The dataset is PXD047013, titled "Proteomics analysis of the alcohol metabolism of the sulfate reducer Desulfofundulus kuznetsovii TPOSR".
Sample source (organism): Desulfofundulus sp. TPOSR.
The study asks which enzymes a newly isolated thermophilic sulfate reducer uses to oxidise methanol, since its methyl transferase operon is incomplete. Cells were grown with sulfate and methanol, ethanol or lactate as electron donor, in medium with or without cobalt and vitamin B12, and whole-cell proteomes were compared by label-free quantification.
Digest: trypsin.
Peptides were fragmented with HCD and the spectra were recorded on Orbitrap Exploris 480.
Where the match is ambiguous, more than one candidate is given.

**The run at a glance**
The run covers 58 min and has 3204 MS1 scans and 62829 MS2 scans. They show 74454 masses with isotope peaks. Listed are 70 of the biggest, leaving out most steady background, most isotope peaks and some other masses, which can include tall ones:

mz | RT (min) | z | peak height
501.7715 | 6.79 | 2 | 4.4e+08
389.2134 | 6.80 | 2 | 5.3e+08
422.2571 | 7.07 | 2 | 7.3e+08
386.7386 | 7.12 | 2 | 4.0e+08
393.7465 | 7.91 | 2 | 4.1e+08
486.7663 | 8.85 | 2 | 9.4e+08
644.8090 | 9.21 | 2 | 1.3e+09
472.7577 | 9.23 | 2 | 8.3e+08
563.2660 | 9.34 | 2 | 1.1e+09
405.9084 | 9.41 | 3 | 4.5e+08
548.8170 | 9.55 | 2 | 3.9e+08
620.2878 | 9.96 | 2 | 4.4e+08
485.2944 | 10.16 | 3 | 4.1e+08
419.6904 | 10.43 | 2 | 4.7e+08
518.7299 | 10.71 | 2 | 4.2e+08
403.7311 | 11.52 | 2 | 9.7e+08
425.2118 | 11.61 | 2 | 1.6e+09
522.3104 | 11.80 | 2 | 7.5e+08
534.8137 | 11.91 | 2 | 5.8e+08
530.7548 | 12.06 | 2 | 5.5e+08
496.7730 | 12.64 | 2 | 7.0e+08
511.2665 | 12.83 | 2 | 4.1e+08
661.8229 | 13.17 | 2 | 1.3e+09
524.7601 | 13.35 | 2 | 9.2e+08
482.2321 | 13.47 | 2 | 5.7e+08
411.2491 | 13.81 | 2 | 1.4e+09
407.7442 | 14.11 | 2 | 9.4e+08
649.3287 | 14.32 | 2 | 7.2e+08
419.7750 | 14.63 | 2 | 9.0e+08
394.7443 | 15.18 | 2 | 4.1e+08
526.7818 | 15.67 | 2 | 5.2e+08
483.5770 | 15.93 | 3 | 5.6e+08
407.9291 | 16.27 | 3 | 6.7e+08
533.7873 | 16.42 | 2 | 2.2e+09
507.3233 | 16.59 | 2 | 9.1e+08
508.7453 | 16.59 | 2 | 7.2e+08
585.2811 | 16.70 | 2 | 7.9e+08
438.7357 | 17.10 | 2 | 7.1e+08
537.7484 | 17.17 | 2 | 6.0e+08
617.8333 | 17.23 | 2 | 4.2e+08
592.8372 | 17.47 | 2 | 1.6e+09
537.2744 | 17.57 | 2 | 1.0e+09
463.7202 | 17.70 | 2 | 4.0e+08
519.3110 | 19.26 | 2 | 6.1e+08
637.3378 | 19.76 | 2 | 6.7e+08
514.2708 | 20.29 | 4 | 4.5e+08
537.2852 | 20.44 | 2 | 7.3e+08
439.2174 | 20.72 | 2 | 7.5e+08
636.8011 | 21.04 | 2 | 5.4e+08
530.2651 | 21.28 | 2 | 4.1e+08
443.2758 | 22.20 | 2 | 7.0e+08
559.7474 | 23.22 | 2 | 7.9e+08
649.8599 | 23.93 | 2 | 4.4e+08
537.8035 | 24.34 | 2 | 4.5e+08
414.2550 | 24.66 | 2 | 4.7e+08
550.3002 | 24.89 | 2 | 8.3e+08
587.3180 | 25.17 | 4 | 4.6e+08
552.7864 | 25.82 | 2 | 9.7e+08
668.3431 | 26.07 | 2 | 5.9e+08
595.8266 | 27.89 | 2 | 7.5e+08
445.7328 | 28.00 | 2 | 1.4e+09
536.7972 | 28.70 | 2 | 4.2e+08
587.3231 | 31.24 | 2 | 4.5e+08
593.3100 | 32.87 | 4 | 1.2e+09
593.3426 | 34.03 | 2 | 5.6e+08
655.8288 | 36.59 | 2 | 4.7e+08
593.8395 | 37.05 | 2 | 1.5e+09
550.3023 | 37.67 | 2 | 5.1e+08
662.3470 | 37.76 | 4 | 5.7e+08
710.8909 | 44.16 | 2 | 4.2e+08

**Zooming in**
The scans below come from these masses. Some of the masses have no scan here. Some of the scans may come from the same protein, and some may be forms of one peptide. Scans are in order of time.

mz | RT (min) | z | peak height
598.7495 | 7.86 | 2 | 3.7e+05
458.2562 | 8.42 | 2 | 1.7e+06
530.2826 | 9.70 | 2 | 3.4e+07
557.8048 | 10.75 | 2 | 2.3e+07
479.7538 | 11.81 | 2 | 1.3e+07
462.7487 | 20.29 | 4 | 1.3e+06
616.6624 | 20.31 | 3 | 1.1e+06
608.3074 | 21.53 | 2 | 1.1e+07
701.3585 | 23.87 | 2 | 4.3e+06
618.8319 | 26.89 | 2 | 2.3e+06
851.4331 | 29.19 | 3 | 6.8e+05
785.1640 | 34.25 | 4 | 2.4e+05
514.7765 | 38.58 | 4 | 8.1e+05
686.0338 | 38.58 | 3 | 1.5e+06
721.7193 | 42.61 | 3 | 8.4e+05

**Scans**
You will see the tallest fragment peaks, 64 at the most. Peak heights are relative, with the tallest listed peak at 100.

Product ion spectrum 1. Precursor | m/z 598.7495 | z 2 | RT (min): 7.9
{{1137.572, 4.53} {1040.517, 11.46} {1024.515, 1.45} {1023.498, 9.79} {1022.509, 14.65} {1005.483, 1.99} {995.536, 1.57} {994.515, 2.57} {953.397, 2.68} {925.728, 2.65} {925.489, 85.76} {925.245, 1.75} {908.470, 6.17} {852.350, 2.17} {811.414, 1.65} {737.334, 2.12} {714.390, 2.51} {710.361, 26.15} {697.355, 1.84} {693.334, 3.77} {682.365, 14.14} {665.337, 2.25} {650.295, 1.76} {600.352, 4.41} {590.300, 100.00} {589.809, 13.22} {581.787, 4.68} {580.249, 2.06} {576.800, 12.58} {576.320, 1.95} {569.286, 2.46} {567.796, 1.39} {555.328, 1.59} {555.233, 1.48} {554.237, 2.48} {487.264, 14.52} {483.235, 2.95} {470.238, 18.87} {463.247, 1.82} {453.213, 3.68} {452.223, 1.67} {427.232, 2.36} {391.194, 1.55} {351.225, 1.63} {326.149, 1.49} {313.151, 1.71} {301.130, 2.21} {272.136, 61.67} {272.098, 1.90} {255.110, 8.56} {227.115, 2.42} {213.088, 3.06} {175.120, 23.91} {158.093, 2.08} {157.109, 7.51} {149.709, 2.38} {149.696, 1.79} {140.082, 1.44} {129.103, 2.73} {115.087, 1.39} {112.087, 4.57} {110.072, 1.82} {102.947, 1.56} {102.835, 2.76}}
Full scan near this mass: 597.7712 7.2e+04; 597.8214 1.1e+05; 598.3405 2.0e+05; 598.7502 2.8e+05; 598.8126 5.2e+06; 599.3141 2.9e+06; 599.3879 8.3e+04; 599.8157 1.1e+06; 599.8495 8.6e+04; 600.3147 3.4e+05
Sequence: GGETDSMQESR (85%); alternatively another sequence or form (15%)
Interpreted peaks: R-NH3 immonium at 112.087, y1-H2O at 157.109, y1-NH3 at 158.093, y1 at 175.120, y3 at 391.194, y5 at 650.295, y6 at 737.334, y7 at 852.350, y8 at 953.397

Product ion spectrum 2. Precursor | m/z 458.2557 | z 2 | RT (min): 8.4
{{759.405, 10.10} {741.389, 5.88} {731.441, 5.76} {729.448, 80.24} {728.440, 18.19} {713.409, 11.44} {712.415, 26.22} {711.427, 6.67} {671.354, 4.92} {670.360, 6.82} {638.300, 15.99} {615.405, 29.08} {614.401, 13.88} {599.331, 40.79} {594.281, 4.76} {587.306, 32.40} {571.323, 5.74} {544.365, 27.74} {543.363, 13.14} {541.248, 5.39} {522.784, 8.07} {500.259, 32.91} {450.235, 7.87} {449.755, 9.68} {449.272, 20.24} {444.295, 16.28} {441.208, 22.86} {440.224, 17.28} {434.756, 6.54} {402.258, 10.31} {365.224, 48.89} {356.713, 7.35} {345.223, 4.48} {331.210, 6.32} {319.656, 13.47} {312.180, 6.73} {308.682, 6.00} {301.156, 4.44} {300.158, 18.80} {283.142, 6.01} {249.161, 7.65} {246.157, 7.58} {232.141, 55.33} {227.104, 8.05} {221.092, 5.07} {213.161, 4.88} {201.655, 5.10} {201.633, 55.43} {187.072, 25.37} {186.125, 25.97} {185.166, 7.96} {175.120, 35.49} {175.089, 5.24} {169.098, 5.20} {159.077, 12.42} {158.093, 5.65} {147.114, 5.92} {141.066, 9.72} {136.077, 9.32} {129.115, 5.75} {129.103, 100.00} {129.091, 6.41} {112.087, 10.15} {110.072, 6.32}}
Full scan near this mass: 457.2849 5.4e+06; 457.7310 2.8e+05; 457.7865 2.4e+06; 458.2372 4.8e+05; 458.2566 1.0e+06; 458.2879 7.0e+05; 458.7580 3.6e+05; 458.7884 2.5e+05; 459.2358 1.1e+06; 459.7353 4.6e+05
Sequence: GELVDRAR (98%)
Interpreted peaks: R-NH3 immonium at 112.087, R immonium at 129.115, y1-NH3 at 158.093, a2 at 159.077, y1 at 175.120, b2 at 187.072, y2 at 246.157, b3 at 300.158, y5++ at 308.682, y6-NH3++ at 356.713, y6++ at 365.224, y3 at 402.258, y4-NH3 at 500.259, y5-NH3 at 599.331, b6 at 670.360, y6-H2O at 711.427, y6-NH3 at 712.415, y6 at 729.448, b7 at 741.389

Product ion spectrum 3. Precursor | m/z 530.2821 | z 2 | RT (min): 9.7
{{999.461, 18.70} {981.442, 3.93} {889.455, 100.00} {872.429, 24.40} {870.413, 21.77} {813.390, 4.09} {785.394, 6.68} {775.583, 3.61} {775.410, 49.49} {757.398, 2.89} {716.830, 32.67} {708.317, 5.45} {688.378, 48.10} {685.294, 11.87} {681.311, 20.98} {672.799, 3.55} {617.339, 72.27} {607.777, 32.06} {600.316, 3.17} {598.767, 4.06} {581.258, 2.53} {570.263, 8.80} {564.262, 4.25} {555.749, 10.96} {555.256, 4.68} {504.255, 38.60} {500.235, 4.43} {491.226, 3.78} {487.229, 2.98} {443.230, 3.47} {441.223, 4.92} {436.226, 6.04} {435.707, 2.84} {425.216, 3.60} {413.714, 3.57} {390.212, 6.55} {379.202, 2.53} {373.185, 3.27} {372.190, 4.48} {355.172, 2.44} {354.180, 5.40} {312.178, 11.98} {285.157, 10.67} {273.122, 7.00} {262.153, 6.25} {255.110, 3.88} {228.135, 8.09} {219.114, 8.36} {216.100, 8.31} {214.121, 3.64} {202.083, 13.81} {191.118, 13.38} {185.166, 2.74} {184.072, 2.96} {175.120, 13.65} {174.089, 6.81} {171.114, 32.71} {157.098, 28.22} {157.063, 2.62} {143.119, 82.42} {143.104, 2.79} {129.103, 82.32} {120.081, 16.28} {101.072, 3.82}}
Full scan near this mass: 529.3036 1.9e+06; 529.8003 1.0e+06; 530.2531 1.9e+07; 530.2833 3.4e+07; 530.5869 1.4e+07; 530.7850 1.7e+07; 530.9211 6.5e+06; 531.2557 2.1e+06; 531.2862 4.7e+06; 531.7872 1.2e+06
Sequence: AVNSALNQSR (99%)
Interpreted peaks: Q immonium at 101.072, a2 at 143.119, b2 at 171.114, int NS-CO at 174.089, y1 at 175.120, int NS-H2O at 184.072, int NS at 202.083, int VN at 214.121, int QS at 216.100, int LN at 228.135, int NSA-H2O at 255.110, y2 at 262.153, int NSA at 273.122, b3 at 285.157, b4-H2O at 354.180, b4 at 372.190, y3-NH3 at 373.185, y7-H2O++ at 379.202, y3 at 390.212, b5-H2O at 425.216, y8-H2O++ at 436.226, b5 at 443.230, y4-NH3 at 487.229, y4 at 504.255, y5-NH3 at 600.316, y5 at 617.339, y6 at 688.378, y7-H2O at 757.398, y7 at 775.410, y8-NH3 at 872.429, y8 at 889.455

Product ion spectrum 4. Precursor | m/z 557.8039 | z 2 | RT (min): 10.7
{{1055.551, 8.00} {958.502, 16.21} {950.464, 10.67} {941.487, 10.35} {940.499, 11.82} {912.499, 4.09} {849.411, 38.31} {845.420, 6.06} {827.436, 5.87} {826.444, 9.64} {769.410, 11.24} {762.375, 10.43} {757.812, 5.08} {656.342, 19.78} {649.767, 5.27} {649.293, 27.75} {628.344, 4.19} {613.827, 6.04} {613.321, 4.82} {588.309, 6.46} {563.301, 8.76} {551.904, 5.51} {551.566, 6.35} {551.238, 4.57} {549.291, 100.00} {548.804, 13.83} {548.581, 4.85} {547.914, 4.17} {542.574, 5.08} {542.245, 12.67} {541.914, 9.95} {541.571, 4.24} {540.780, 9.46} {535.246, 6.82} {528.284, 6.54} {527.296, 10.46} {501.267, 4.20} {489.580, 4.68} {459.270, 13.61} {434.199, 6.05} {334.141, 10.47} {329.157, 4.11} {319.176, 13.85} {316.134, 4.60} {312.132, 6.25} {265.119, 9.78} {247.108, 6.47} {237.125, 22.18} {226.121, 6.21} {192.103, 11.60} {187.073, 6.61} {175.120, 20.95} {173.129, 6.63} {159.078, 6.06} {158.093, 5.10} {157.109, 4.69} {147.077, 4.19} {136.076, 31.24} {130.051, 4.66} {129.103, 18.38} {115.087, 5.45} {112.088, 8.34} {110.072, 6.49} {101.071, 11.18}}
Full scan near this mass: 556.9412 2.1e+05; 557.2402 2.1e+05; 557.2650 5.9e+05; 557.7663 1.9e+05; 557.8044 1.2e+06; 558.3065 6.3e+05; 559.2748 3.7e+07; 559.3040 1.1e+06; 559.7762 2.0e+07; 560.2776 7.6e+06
Sequence: RLQEELGNR (99%)
Interpreted peaks: Q immonium at 101.071, R-NH3 immonium at 112.088, y1-H2O at 157.109, y1-NH3 at 158.093, y1 at 175.120, y3-NH3 at 329.157, y4 at 459.270, b4 at 527.296, prec-H2O++ at 548.804, prec-NH3++ at 549.291, y5 at 588.309, a5 at 628.344, b5 at 656.342, b6 at 769.410, b7 at 826.444, y7 at 845.420, a8 at 912.499, b8 at 940.499, y8-NH3 at 941.487, y8 at 958.502

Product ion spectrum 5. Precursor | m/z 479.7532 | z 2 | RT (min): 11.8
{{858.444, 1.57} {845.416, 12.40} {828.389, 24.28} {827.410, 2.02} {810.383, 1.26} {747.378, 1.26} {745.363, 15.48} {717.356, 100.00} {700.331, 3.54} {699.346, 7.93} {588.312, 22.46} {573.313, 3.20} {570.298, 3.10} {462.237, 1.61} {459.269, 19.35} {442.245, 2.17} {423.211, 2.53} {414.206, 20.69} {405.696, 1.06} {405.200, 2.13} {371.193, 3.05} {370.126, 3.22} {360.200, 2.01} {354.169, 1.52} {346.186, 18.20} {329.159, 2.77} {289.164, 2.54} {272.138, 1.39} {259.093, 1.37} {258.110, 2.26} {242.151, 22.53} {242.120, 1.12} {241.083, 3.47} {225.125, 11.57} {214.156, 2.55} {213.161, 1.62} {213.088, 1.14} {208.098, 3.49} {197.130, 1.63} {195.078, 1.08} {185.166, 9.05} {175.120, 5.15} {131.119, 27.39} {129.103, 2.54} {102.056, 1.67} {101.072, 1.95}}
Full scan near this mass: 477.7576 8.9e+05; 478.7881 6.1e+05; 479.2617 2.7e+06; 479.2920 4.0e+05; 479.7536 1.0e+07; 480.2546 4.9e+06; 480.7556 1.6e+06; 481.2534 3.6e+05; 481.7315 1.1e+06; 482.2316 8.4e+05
Relative to scan 4, the neutral mass is about 156.10 Da lighter. The peaks in common include that scan's y1, y4, y5 and y7. Shifted by that mass: scan 4's b4 to 371.193 (b3 here).
Sequence: LQEELGNR (99%)
Interpreted peaks: Q immonium at 101.072, E immonium at 102.056, y1 at 175.120, a2 at 214.156, b2-NH3 at 225.125, int EE-H2O at 241.083, b2 at 242.151, int QE at 258.110, int EE at 259.093, y2-NH3 at 272.138, y2 at 289.164, y3-NH3 at 329.159, y3 at 346.186, b3-NH3 at 354.169, b3 at 371.193, y7-H2O++ at 414.206, y7++ at 423.211, y4-NH3 at 442.245, y4 at 459.269, y5-H2O at 570.298, y5 at 588.312, y6-H2O at 699.346, y6-NH3 at 700.331, y6 at 717.356, y7-H2O at 827.410, y7-NH3 at 828.389, y7 at 845.416

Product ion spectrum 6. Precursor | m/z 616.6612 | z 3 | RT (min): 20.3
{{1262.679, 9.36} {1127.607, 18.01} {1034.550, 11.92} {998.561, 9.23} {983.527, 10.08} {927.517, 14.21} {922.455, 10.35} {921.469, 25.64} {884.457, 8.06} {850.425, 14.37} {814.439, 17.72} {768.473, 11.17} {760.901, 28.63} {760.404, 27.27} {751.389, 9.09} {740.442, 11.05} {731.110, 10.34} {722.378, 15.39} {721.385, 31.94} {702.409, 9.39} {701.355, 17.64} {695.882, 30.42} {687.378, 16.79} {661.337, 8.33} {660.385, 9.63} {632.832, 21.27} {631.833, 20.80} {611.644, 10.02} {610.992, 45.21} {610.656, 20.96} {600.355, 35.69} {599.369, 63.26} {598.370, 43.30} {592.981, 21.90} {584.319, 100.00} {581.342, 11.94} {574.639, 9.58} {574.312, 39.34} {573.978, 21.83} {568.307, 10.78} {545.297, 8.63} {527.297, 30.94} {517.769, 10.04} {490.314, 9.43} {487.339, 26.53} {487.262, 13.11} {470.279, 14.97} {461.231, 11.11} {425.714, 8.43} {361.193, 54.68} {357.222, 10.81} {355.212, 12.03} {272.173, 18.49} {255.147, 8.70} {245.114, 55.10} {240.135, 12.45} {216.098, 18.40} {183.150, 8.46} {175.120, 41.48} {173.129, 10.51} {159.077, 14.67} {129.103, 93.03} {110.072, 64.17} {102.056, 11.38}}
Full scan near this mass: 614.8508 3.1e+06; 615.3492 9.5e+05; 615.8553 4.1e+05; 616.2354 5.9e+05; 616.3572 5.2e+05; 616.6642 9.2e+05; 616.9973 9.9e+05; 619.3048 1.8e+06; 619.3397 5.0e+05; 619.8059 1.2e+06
Sequence: AGSLEKDLLAEHGGPTPR (99%)
Interpreted peaks: E immonium at 102.056, H immonium at 110.072, y1 at 175.120, b3 at 216.098, y2-NH3 at 255.147, y2 at 272.173, y3-H2O at 355.212, y7++ at 361.193, y8++ at 425.714, y9++ at 461.231, y4 at 470.279, y10++ at 517.769, y5 at 527.297, b6-H2O at 568.307, y16+++ at 573.978, y11++ at 574.312, y6 at 584.319, y17+++ at 592.981, prec-H2O+++ at 610.656, prec-NH3+++ at 610.992, y12++ at 631.833, b12++ at 632.832, b13++ at 661.337, y13-NH3++ at 687.378, y13++ at 695.882, b7 at 701.355, y7 at 721.385, y14-H2O++ at 751.389, y14++ at 760.404, y14++ isotope at 760.901, b8 at 814.439, y8 at 850.425, y9 at 921.469, b9 at 927.517, b10 at 998.561, y10 at 1034.550, b11 at 1127.607, y12 at 1262.679

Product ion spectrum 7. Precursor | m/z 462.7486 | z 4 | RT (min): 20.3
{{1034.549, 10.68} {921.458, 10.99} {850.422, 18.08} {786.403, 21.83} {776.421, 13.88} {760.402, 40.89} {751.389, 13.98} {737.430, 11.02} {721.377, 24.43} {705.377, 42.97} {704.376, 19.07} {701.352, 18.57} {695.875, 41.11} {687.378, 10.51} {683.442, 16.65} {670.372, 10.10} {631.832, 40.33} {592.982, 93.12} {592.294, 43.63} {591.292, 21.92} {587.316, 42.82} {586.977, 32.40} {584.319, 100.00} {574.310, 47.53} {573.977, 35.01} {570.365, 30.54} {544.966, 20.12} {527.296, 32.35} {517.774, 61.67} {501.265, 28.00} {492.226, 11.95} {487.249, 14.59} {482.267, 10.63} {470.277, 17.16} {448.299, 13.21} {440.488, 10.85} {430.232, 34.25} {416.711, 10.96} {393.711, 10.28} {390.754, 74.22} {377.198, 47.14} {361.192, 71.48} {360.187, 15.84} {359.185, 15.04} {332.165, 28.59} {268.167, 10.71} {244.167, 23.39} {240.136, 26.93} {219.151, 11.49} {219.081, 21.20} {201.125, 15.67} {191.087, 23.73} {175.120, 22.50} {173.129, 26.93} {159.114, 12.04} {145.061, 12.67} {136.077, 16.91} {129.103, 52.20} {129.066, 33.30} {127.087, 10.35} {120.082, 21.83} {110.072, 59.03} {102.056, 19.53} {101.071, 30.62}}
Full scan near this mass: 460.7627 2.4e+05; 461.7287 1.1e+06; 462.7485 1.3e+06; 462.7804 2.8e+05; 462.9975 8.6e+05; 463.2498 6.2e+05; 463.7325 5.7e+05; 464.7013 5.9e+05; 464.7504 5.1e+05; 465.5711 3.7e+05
Same neutral mass as scan 6, in a different charge state and at about the same time. The peaks in common include scan 6's y9, y10, y10++, y12++, y13++, y14++, y16+++ and y17+++.
Sequence: AGSLEKDLLAEHGGPTPR (99%)
Interpreted peaks: a2 at 101.071, E immonium at 102.056, H immonium at 110.072, b2 at 129.066, int GS at 145.061, int SL-CO at 173.129, y1 at 175.120, int SL at 201.125, y7++ at 361.192, y8-H2O++ at 416.711, y4 at 470.277, y10++ at 517.774, y5 at 527.296, y15+++ at 544.966, y16+++ at 573.977, y16+++ isotope at 574.310, y6 at 584.319, y17+++ at 592.982, y12++ at 631.832, y13++ at 695.875, b7 at 701.352, y7 at 721.377, y14-H2O++ at 751.389, y14++ at 760.402, y8 at 850.422, y9 at 921.458, y10 at 1034.549

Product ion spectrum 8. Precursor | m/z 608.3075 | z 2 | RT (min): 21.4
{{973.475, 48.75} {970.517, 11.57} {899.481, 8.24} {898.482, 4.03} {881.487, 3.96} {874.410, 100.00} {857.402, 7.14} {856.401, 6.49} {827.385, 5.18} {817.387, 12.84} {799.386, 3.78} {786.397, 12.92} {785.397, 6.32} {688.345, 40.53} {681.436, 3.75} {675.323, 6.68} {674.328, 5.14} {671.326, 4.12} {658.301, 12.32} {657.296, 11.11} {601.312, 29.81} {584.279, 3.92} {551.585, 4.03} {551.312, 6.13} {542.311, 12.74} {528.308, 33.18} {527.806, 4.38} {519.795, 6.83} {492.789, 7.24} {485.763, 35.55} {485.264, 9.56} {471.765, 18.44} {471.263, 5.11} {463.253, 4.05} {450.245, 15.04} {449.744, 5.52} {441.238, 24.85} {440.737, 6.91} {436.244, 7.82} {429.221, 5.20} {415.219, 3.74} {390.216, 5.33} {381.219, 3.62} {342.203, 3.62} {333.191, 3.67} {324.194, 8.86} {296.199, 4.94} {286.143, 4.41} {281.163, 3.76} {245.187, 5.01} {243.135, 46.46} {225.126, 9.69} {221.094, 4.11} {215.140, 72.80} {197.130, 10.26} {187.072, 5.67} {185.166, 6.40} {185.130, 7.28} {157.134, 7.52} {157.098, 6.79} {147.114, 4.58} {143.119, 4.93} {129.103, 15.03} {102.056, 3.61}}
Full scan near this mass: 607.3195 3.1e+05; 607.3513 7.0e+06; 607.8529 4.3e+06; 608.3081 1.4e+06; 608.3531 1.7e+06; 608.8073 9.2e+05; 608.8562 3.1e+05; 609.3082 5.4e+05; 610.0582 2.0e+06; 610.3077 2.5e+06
Sequence: ELVGESPNGWK (99%)
Interpreted peaks: a1 at 102.056, y1-H2O at 129.103, y1 at 147.114, int VG at 157.098, int GE at 187.072, a2 at 215.140, b2-H2O at 225.126, b2 at 243.135, int VGE at 286.143, b3-H2O at 324.194, y2 at 333.191, b3 at 342.203, b4-H2O at 381.219, y3 at 390.216, y5 at 601.312, y6 at 688.345, y7 at 817.387, y8-H2O at 856.401, y8-H2O isotope at 857.402, y8 at 874.410, y9 at 973.475

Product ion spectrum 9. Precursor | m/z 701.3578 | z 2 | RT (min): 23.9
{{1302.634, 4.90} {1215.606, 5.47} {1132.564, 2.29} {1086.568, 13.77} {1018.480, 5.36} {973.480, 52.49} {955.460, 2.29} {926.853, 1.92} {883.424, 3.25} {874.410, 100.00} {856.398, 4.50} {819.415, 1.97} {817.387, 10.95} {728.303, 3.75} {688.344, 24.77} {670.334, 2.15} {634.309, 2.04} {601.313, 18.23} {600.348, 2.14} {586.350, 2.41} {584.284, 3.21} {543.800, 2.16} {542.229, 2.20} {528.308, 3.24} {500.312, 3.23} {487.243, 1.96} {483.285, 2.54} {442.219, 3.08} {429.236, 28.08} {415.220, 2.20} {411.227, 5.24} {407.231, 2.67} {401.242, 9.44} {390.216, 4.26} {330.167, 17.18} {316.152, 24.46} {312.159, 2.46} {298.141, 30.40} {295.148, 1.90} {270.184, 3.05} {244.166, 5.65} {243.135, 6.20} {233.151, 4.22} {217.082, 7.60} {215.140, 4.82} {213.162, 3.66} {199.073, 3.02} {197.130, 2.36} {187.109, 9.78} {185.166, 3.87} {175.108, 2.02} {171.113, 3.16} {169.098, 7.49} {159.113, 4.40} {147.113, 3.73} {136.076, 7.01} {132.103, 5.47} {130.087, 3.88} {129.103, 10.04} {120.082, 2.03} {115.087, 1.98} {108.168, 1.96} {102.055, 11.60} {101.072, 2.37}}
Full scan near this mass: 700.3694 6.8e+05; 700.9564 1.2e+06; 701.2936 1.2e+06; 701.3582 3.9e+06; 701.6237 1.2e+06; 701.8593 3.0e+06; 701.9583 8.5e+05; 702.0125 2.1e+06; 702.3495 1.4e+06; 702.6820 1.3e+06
Compared with scan 8, this peptide measures about 186.10 Da heavier. Recurring here: scan 8's y1, y3, y5, y6, y7, y8 and y9. Shifted by that mass: that scan's b2 to 429.236 (b4 here), b3 to 528.308 (b5 here).
Sequence: VSELVGESPNGWK (99%)
Interpreted peaks: E immonium at 102.055, y1-H2O at 129.103, y1-NH3 at 130.087, y1 at 147.113, a2 at 159.113, b2-H2O at 169.098, int LV-CO at 185.166, b2 at 187.109, int SE-H2O at 199.073, int LV at 213.162, int EL-CO at 215.140, int SE at 217.082, int EL at 243.135, int LVG at 270.184, b3-H2O at 298.141, int SEL-H2O at 312.159, b3 at 316.152, int SEL at 330.167, y3 at 390.216, a4 at 401.242, b4-H2O at 411.227, b4 at 429.236, y9++ at 487.243, a5 at 500.312, b5 at 528.308, y5-NH3 at 584.284, y5 at 601.313, y6-H2O at 670.334, y6 at 688.344, y7 at 817.387, y8-H2O at 856.398, y8 at 874.410, y9-H2O at 955.460, y9 at 973.480, y10 at 1086.568, y11 at 1215.606, y12 at 1302.634

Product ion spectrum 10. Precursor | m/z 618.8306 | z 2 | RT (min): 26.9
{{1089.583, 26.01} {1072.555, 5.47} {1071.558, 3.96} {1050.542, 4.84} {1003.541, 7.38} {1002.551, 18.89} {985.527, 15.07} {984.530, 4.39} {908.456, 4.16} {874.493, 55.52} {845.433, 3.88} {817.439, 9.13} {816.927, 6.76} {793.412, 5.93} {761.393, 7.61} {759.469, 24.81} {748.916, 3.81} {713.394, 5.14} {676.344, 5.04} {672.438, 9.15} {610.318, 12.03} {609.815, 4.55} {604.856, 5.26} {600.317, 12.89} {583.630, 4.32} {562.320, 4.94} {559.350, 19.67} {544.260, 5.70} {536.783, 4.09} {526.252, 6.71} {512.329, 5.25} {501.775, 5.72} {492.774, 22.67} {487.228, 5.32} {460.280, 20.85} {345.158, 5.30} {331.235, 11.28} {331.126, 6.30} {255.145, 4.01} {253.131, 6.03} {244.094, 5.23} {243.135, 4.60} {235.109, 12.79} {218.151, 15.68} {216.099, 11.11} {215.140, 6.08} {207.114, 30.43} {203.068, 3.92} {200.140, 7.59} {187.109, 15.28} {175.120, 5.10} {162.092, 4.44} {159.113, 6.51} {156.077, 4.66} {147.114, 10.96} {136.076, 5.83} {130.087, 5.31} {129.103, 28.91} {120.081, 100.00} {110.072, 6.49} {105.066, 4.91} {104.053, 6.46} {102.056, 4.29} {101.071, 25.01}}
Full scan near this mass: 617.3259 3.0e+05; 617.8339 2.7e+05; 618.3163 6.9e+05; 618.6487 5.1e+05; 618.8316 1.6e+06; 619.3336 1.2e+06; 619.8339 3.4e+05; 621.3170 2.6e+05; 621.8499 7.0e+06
Sequence: FSQDSLVEIAK (99%)
Interpreted peaks: Q immonium at 101.071, E immonium at 102.056, F immonium at 120.081, y1-H2O at 129.103, y1-NH3 at 130.087, y1 at 147.114, y2-H2O at 200.140, int DS at 203.068, a2 at 207.114, int EI-CO at 215.140, int SQ at 216.099, y2 at 218.151, b2 at 235.109, int EI at 243.135, int QD at 244.094, int SQD at 331.126, y3 at 331.235, b3-H2O at 345.158, y4 at 460.280, y9-H2O++ at 492.774, y9++ at 501.775, y10-NH3++ at 536.783, y5 at 559.350, prec-H2O++ at 609.815, prec-NH3++ at 610.318, y6 at 672.438, y7 at 759.469, y8 at 874.493, y9-H2O at 984.530, y9-NH3 at 985.527, y9 at 1002.551, y10-H2O at 1071.558, y10-NH3 at 1072.555, y10 at 1089.583

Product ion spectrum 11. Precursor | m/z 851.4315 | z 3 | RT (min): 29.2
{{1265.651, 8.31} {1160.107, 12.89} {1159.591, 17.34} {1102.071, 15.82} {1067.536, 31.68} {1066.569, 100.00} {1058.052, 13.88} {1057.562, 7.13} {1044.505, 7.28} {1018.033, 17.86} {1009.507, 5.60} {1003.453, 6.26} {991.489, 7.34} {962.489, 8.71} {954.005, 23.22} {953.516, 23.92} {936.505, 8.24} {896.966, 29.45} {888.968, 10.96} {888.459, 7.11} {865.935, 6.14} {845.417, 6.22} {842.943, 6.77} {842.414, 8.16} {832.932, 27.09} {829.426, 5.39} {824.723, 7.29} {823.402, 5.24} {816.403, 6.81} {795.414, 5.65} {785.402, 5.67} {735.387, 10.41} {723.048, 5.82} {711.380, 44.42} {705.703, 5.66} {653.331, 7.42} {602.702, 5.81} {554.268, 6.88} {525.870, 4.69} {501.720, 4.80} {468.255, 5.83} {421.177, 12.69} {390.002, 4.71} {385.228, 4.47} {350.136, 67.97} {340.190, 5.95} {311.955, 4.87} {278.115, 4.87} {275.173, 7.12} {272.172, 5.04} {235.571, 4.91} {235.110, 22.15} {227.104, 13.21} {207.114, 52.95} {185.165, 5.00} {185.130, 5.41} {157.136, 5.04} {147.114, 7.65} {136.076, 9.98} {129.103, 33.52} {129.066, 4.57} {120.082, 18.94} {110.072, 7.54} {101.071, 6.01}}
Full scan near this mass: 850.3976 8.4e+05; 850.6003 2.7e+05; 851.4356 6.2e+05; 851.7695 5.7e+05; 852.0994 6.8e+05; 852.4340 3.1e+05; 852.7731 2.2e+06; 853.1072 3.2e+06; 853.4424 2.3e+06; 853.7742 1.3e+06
Sequence: SFDAPELQGQTITIDRDYVQQK (99%)
Interpreted peaks: Q immonium at 101.071, F immonium at 120.082, y1-H2O at 129.103, Y immonium at 136.076, y1 at 147.114, a2 at 207.114, int PE at 227.104, b2 at 235.110, y2 at 275.173, int PEL at 340.190, b3 at 350.136, b4 at 421.177, int PELQGQ at 653.331, y13-H2O++ at 795.414, y14++ at 832.932, prec-H2O+++ at 845.417, y15-NH3++ at 888.459, y15-NH3++ isotope at 888.968, y15++ at 896.966, y7 at 936.505, y16++ at 953.516, y17-NH3++ at 1009.507, y17++ at 1018.033, y18-H2O++ at 1057.562, y18-NH3++ at 1058.052, y18++ at 1066.569, y19++ at 1102.071, y20++ at 1159.591, y10 at 1265.651

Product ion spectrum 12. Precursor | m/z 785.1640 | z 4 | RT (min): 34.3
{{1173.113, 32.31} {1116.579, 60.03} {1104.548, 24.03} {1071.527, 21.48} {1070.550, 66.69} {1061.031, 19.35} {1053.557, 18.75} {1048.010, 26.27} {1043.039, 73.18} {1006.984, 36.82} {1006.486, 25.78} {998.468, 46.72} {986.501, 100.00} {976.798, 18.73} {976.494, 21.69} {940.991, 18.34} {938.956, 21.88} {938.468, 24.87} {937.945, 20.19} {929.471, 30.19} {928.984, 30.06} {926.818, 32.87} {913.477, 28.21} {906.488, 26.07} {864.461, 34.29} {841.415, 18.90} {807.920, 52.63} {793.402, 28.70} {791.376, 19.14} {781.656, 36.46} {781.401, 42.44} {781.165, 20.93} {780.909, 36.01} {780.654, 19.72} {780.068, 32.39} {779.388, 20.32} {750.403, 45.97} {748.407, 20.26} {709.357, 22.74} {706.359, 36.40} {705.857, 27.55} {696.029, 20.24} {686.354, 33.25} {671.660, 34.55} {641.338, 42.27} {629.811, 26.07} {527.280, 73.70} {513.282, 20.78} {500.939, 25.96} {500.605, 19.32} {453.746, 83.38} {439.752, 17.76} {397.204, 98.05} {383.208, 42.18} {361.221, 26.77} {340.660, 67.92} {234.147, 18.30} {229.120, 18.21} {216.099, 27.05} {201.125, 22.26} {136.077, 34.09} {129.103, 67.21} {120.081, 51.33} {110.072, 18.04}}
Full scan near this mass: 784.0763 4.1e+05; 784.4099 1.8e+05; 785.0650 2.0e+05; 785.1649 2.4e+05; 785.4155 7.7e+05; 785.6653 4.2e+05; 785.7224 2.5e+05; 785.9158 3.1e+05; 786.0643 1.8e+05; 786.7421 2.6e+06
Sequence: RAEEHGIIFLDEIDKIASREGGAGPDVSR (90%)
Interpreted peaks: H immonium at 110.072, F immonium at 120.081, int LD-CO at 201.125, int LD at 229.120, b6++ at 340.660, y3 at 361.221, b7++ at 397.204, b8++ at 453.746, y15+++ at 500.605, y15+++ isotope at 500.939, b9++ at 527.280, y13++ at 629.811, b11++ at 641.338, y14++ at 686.354, b12++ at 705.857, b12++ isotope at 706.359, y15++ at 750.403, prec-H2O++++ at 780.654, prec-NH3++++ at 780.909, prec-NH3++++ isotope at 781.165, b7 at 793.402, y16++ at 807.920, y17++ at 864.461, b8 at 906.488, y18++ at 928.984, y19++ at 986.501, y20++ at 1043.039, b9 at 1053.557, y21++ at 1116.579, y22++ at 1173.113

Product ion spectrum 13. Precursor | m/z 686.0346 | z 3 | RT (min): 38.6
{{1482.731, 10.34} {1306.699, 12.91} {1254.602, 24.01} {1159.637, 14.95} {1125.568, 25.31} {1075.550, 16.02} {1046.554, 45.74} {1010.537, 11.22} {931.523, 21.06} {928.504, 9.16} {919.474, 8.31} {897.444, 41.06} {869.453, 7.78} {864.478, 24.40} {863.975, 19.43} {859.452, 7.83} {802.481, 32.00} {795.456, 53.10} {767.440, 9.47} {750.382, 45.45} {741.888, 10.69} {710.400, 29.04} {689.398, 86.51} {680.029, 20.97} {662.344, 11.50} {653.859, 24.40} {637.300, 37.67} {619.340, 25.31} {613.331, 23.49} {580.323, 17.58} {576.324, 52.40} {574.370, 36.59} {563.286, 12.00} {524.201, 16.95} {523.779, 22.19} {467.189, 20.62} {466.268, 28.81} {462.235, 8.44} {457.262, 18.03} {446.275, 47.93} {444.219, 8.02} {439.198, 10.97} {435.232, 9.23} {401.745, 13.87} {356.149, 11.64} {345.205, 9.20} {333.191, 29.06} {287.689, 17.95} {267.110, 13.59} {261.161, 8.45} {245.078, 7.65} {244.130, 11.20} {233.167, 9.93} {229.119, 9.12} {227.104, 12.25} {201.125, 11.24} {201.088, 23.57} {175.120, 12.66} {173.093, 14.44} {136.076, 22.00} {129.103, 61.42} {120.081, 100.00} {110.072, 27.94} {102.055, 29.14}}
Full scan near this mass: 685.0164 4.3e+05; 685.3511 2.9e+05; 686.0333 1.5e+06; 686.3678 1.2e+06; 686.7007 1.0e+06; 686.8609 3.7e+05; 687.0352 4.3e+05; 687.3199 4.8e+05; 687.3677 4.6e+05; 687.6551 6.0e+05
Sequence: AEEHGIIFLDEIDKIASR (99%)
Interpreted peaks: E immonium at 102.055, H immonium at 110.072, F immonium at 120.081, a2 at 173.093, y1 at 175.120, b2 at 201.088, int LD-CO at 201.125, int LD at 229.119, int IF-CO at 233.167, int DK at 244.130, int DE at 245.078, int IF at 261.161, int EH at 267.110, y5++ at 287.689, y3 at 333.191, y6++ at 345.205, y7++ at 401.745, a4 at 439.198, y4 at 446.275, y8-H2O++ at 457.262, y8++ at 466.268, b4 at 467.189, y9++ at 523.779, b10++ at 563.286, y5 at 574.370, y15+++ at 576.324, y10++ at 580.323, y16+++ at 619.340, b6 at 637.300, y11++ at 653.859, prec-H2O+++ at 680.029, y6 at 689.398, y12++ at 710.400, b7 at 750.382, y14++ at 795.456, y7 at 802.481, y15++ at 863.975, y15++ isotope at 864.478, a8 at 869.453, b8 at 897.444, y16++ at 928.504, y8 at 931.523, b9 at 1010.537, y9 at 1046.554, b10 at 1125.568, y10 at 1159.637, b11 at 1254.602, y11 at 1306.699, b13 at 1482.731

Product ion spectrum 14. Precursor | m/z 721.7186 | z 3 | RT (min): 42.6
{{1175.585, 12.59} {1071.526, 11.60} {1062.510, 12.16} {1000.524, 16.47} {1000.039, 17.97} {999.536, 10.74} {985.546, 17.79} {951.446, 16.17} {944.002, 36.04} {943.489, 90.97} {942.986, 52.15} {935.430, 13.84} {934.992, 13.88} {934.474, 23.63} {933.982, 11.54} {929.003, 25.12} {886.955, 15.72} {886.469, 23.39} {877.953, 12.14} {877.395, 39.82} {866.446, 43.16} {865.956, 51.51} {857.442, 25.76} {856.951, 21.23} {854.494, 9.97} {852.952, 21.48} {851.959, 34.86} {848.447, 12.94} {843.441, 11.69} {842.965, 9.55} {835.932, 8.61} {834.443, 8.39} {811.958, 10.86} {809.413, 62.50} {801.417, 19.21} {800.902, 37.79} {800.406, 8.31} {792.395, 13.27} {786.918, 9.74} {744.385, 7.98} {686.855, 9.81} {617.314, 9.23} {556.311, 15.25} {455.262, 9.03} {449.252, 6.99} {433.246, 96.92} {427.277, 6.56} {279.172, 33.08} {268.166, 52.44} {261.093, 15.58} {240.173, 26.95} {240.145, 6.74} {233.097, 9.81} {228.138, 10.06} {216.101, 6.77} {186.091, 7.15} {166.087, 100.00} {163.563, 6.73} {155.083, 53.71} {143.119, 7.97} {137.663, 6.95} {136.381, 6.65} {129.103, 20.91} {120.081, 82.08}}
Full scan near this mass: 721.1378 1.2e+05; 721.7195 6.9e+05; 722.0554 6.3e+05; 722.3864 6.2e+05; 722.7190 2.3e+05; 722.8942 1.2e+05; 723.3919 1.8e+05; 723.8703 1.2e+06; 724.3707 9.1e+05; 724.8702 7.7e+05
Sequence: EMVTREMGKLTGGLNLPGLF (99%)
Interpreted peaks: F immonium at 120.081, int PG at 155.083, y1 at 166.087, int TGG at 216.101, a2 at 233.097, b2 at 261.093, int LPG at 268.166, y2 at 279.172, y4 at 433.246, b5 at 617.314, b15-H2O++ at 800.406, b15-NH3++ at 800.902, b15++ at 809.413, y16-H2O++ at 842.965, b16-H2O++ at 856.951, b16-NH3++ at 857.442, b16++ at 865.956, b7 at 877.395, b18-H2O++ at 933.982, b18-NH3++ at 934.474, b18++ at 942.986, b18++ isotope at 943.489, b19++ at 999.536, b19++ isotope at 1000.039, b9 at 1062.510, b10 at 1175.585

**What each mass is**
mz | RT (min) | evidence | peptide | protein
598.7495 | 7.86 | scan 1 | GGETDSMQESR | hslU
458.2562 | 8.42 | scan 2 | GELVDRAR | thiC
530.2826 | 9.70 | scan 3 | AVNSALNQSR | Nucleoid-associated protein SAMN02745219_02096 (A0A1M6HTV7)
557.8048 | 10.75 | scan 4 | RLQEELGNR | Nucleoid-associated protein SAMN02745219_02096 (A0A1M6HTV7)
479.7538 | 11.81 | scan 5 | LQEELGNR | Nucleoid-associated protein SAMN02745219_02096 (A0A1M6HTV7)
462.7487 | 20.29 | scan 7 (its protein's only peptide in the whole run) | AGSLEKDLLAEHGGPTPR | ispG (rests on one peptide)
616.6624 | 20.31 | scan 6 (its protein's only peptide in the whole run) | AGSLEKDLLAEHGGPTPR | ispG (rests on one peptide)
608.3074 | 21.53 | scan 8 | ELVGESPNGWK | Dodecin domain-containing protein (A0A1M6HDV8)
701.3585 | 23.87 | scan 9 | VSELVGESPNGWK | Dodecin domain-containing protein (A0A1M6HDV8)
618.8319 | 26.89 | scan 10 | FSQDSLVEIAK | hslU
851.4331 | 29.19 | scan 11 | SFDAPELQGQTITIDRDYVQQK | hslU
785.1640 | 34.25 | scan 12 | RAEEHGIIFLDEIDKIASREGGAGPDVSR | hslU
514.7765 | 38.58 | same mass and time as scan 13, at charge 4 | AEEHGIIFLDEIDKIASR | hslU
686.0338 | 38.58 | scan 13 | AEEHGIIFLDEIDKIASR | hslU
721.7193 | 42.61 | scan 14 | EMVTREMGKLTGGLNLPGLF | Nucleoid-associated protein SAMN02745219_02096 (A0A1M6HTV7)

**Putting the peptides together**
- Scans 1, 10, 11, 12 and 13: 5 peptides of ATP-dependent protease ATPase subunit HslU (hslU, A0A1M6EY39, Desulfofundulus thermosubterraneus). These scans cover residues 163-173, 272-300, 394-404 and 433-454 of its 469 residues.
- Scans 3, 4, 5 and 14: 4 peptides of Nucleoid-associated protein SAMN02745219_02096 (SAMN02745219_02096, A0A1M6HTV7, Desulfofundulus thermosubterraneus). These scans cover residues 22-30 and 76-105 of its 105 residues.
- Scans 8 and 9: 2 peptides of Dodecin domain-containing protein (SAMN02745219_01979, A0A1M6HDV8, Desulfofundulus thermosubterraneus). These scans cover residues 5-17 of its 64 residues.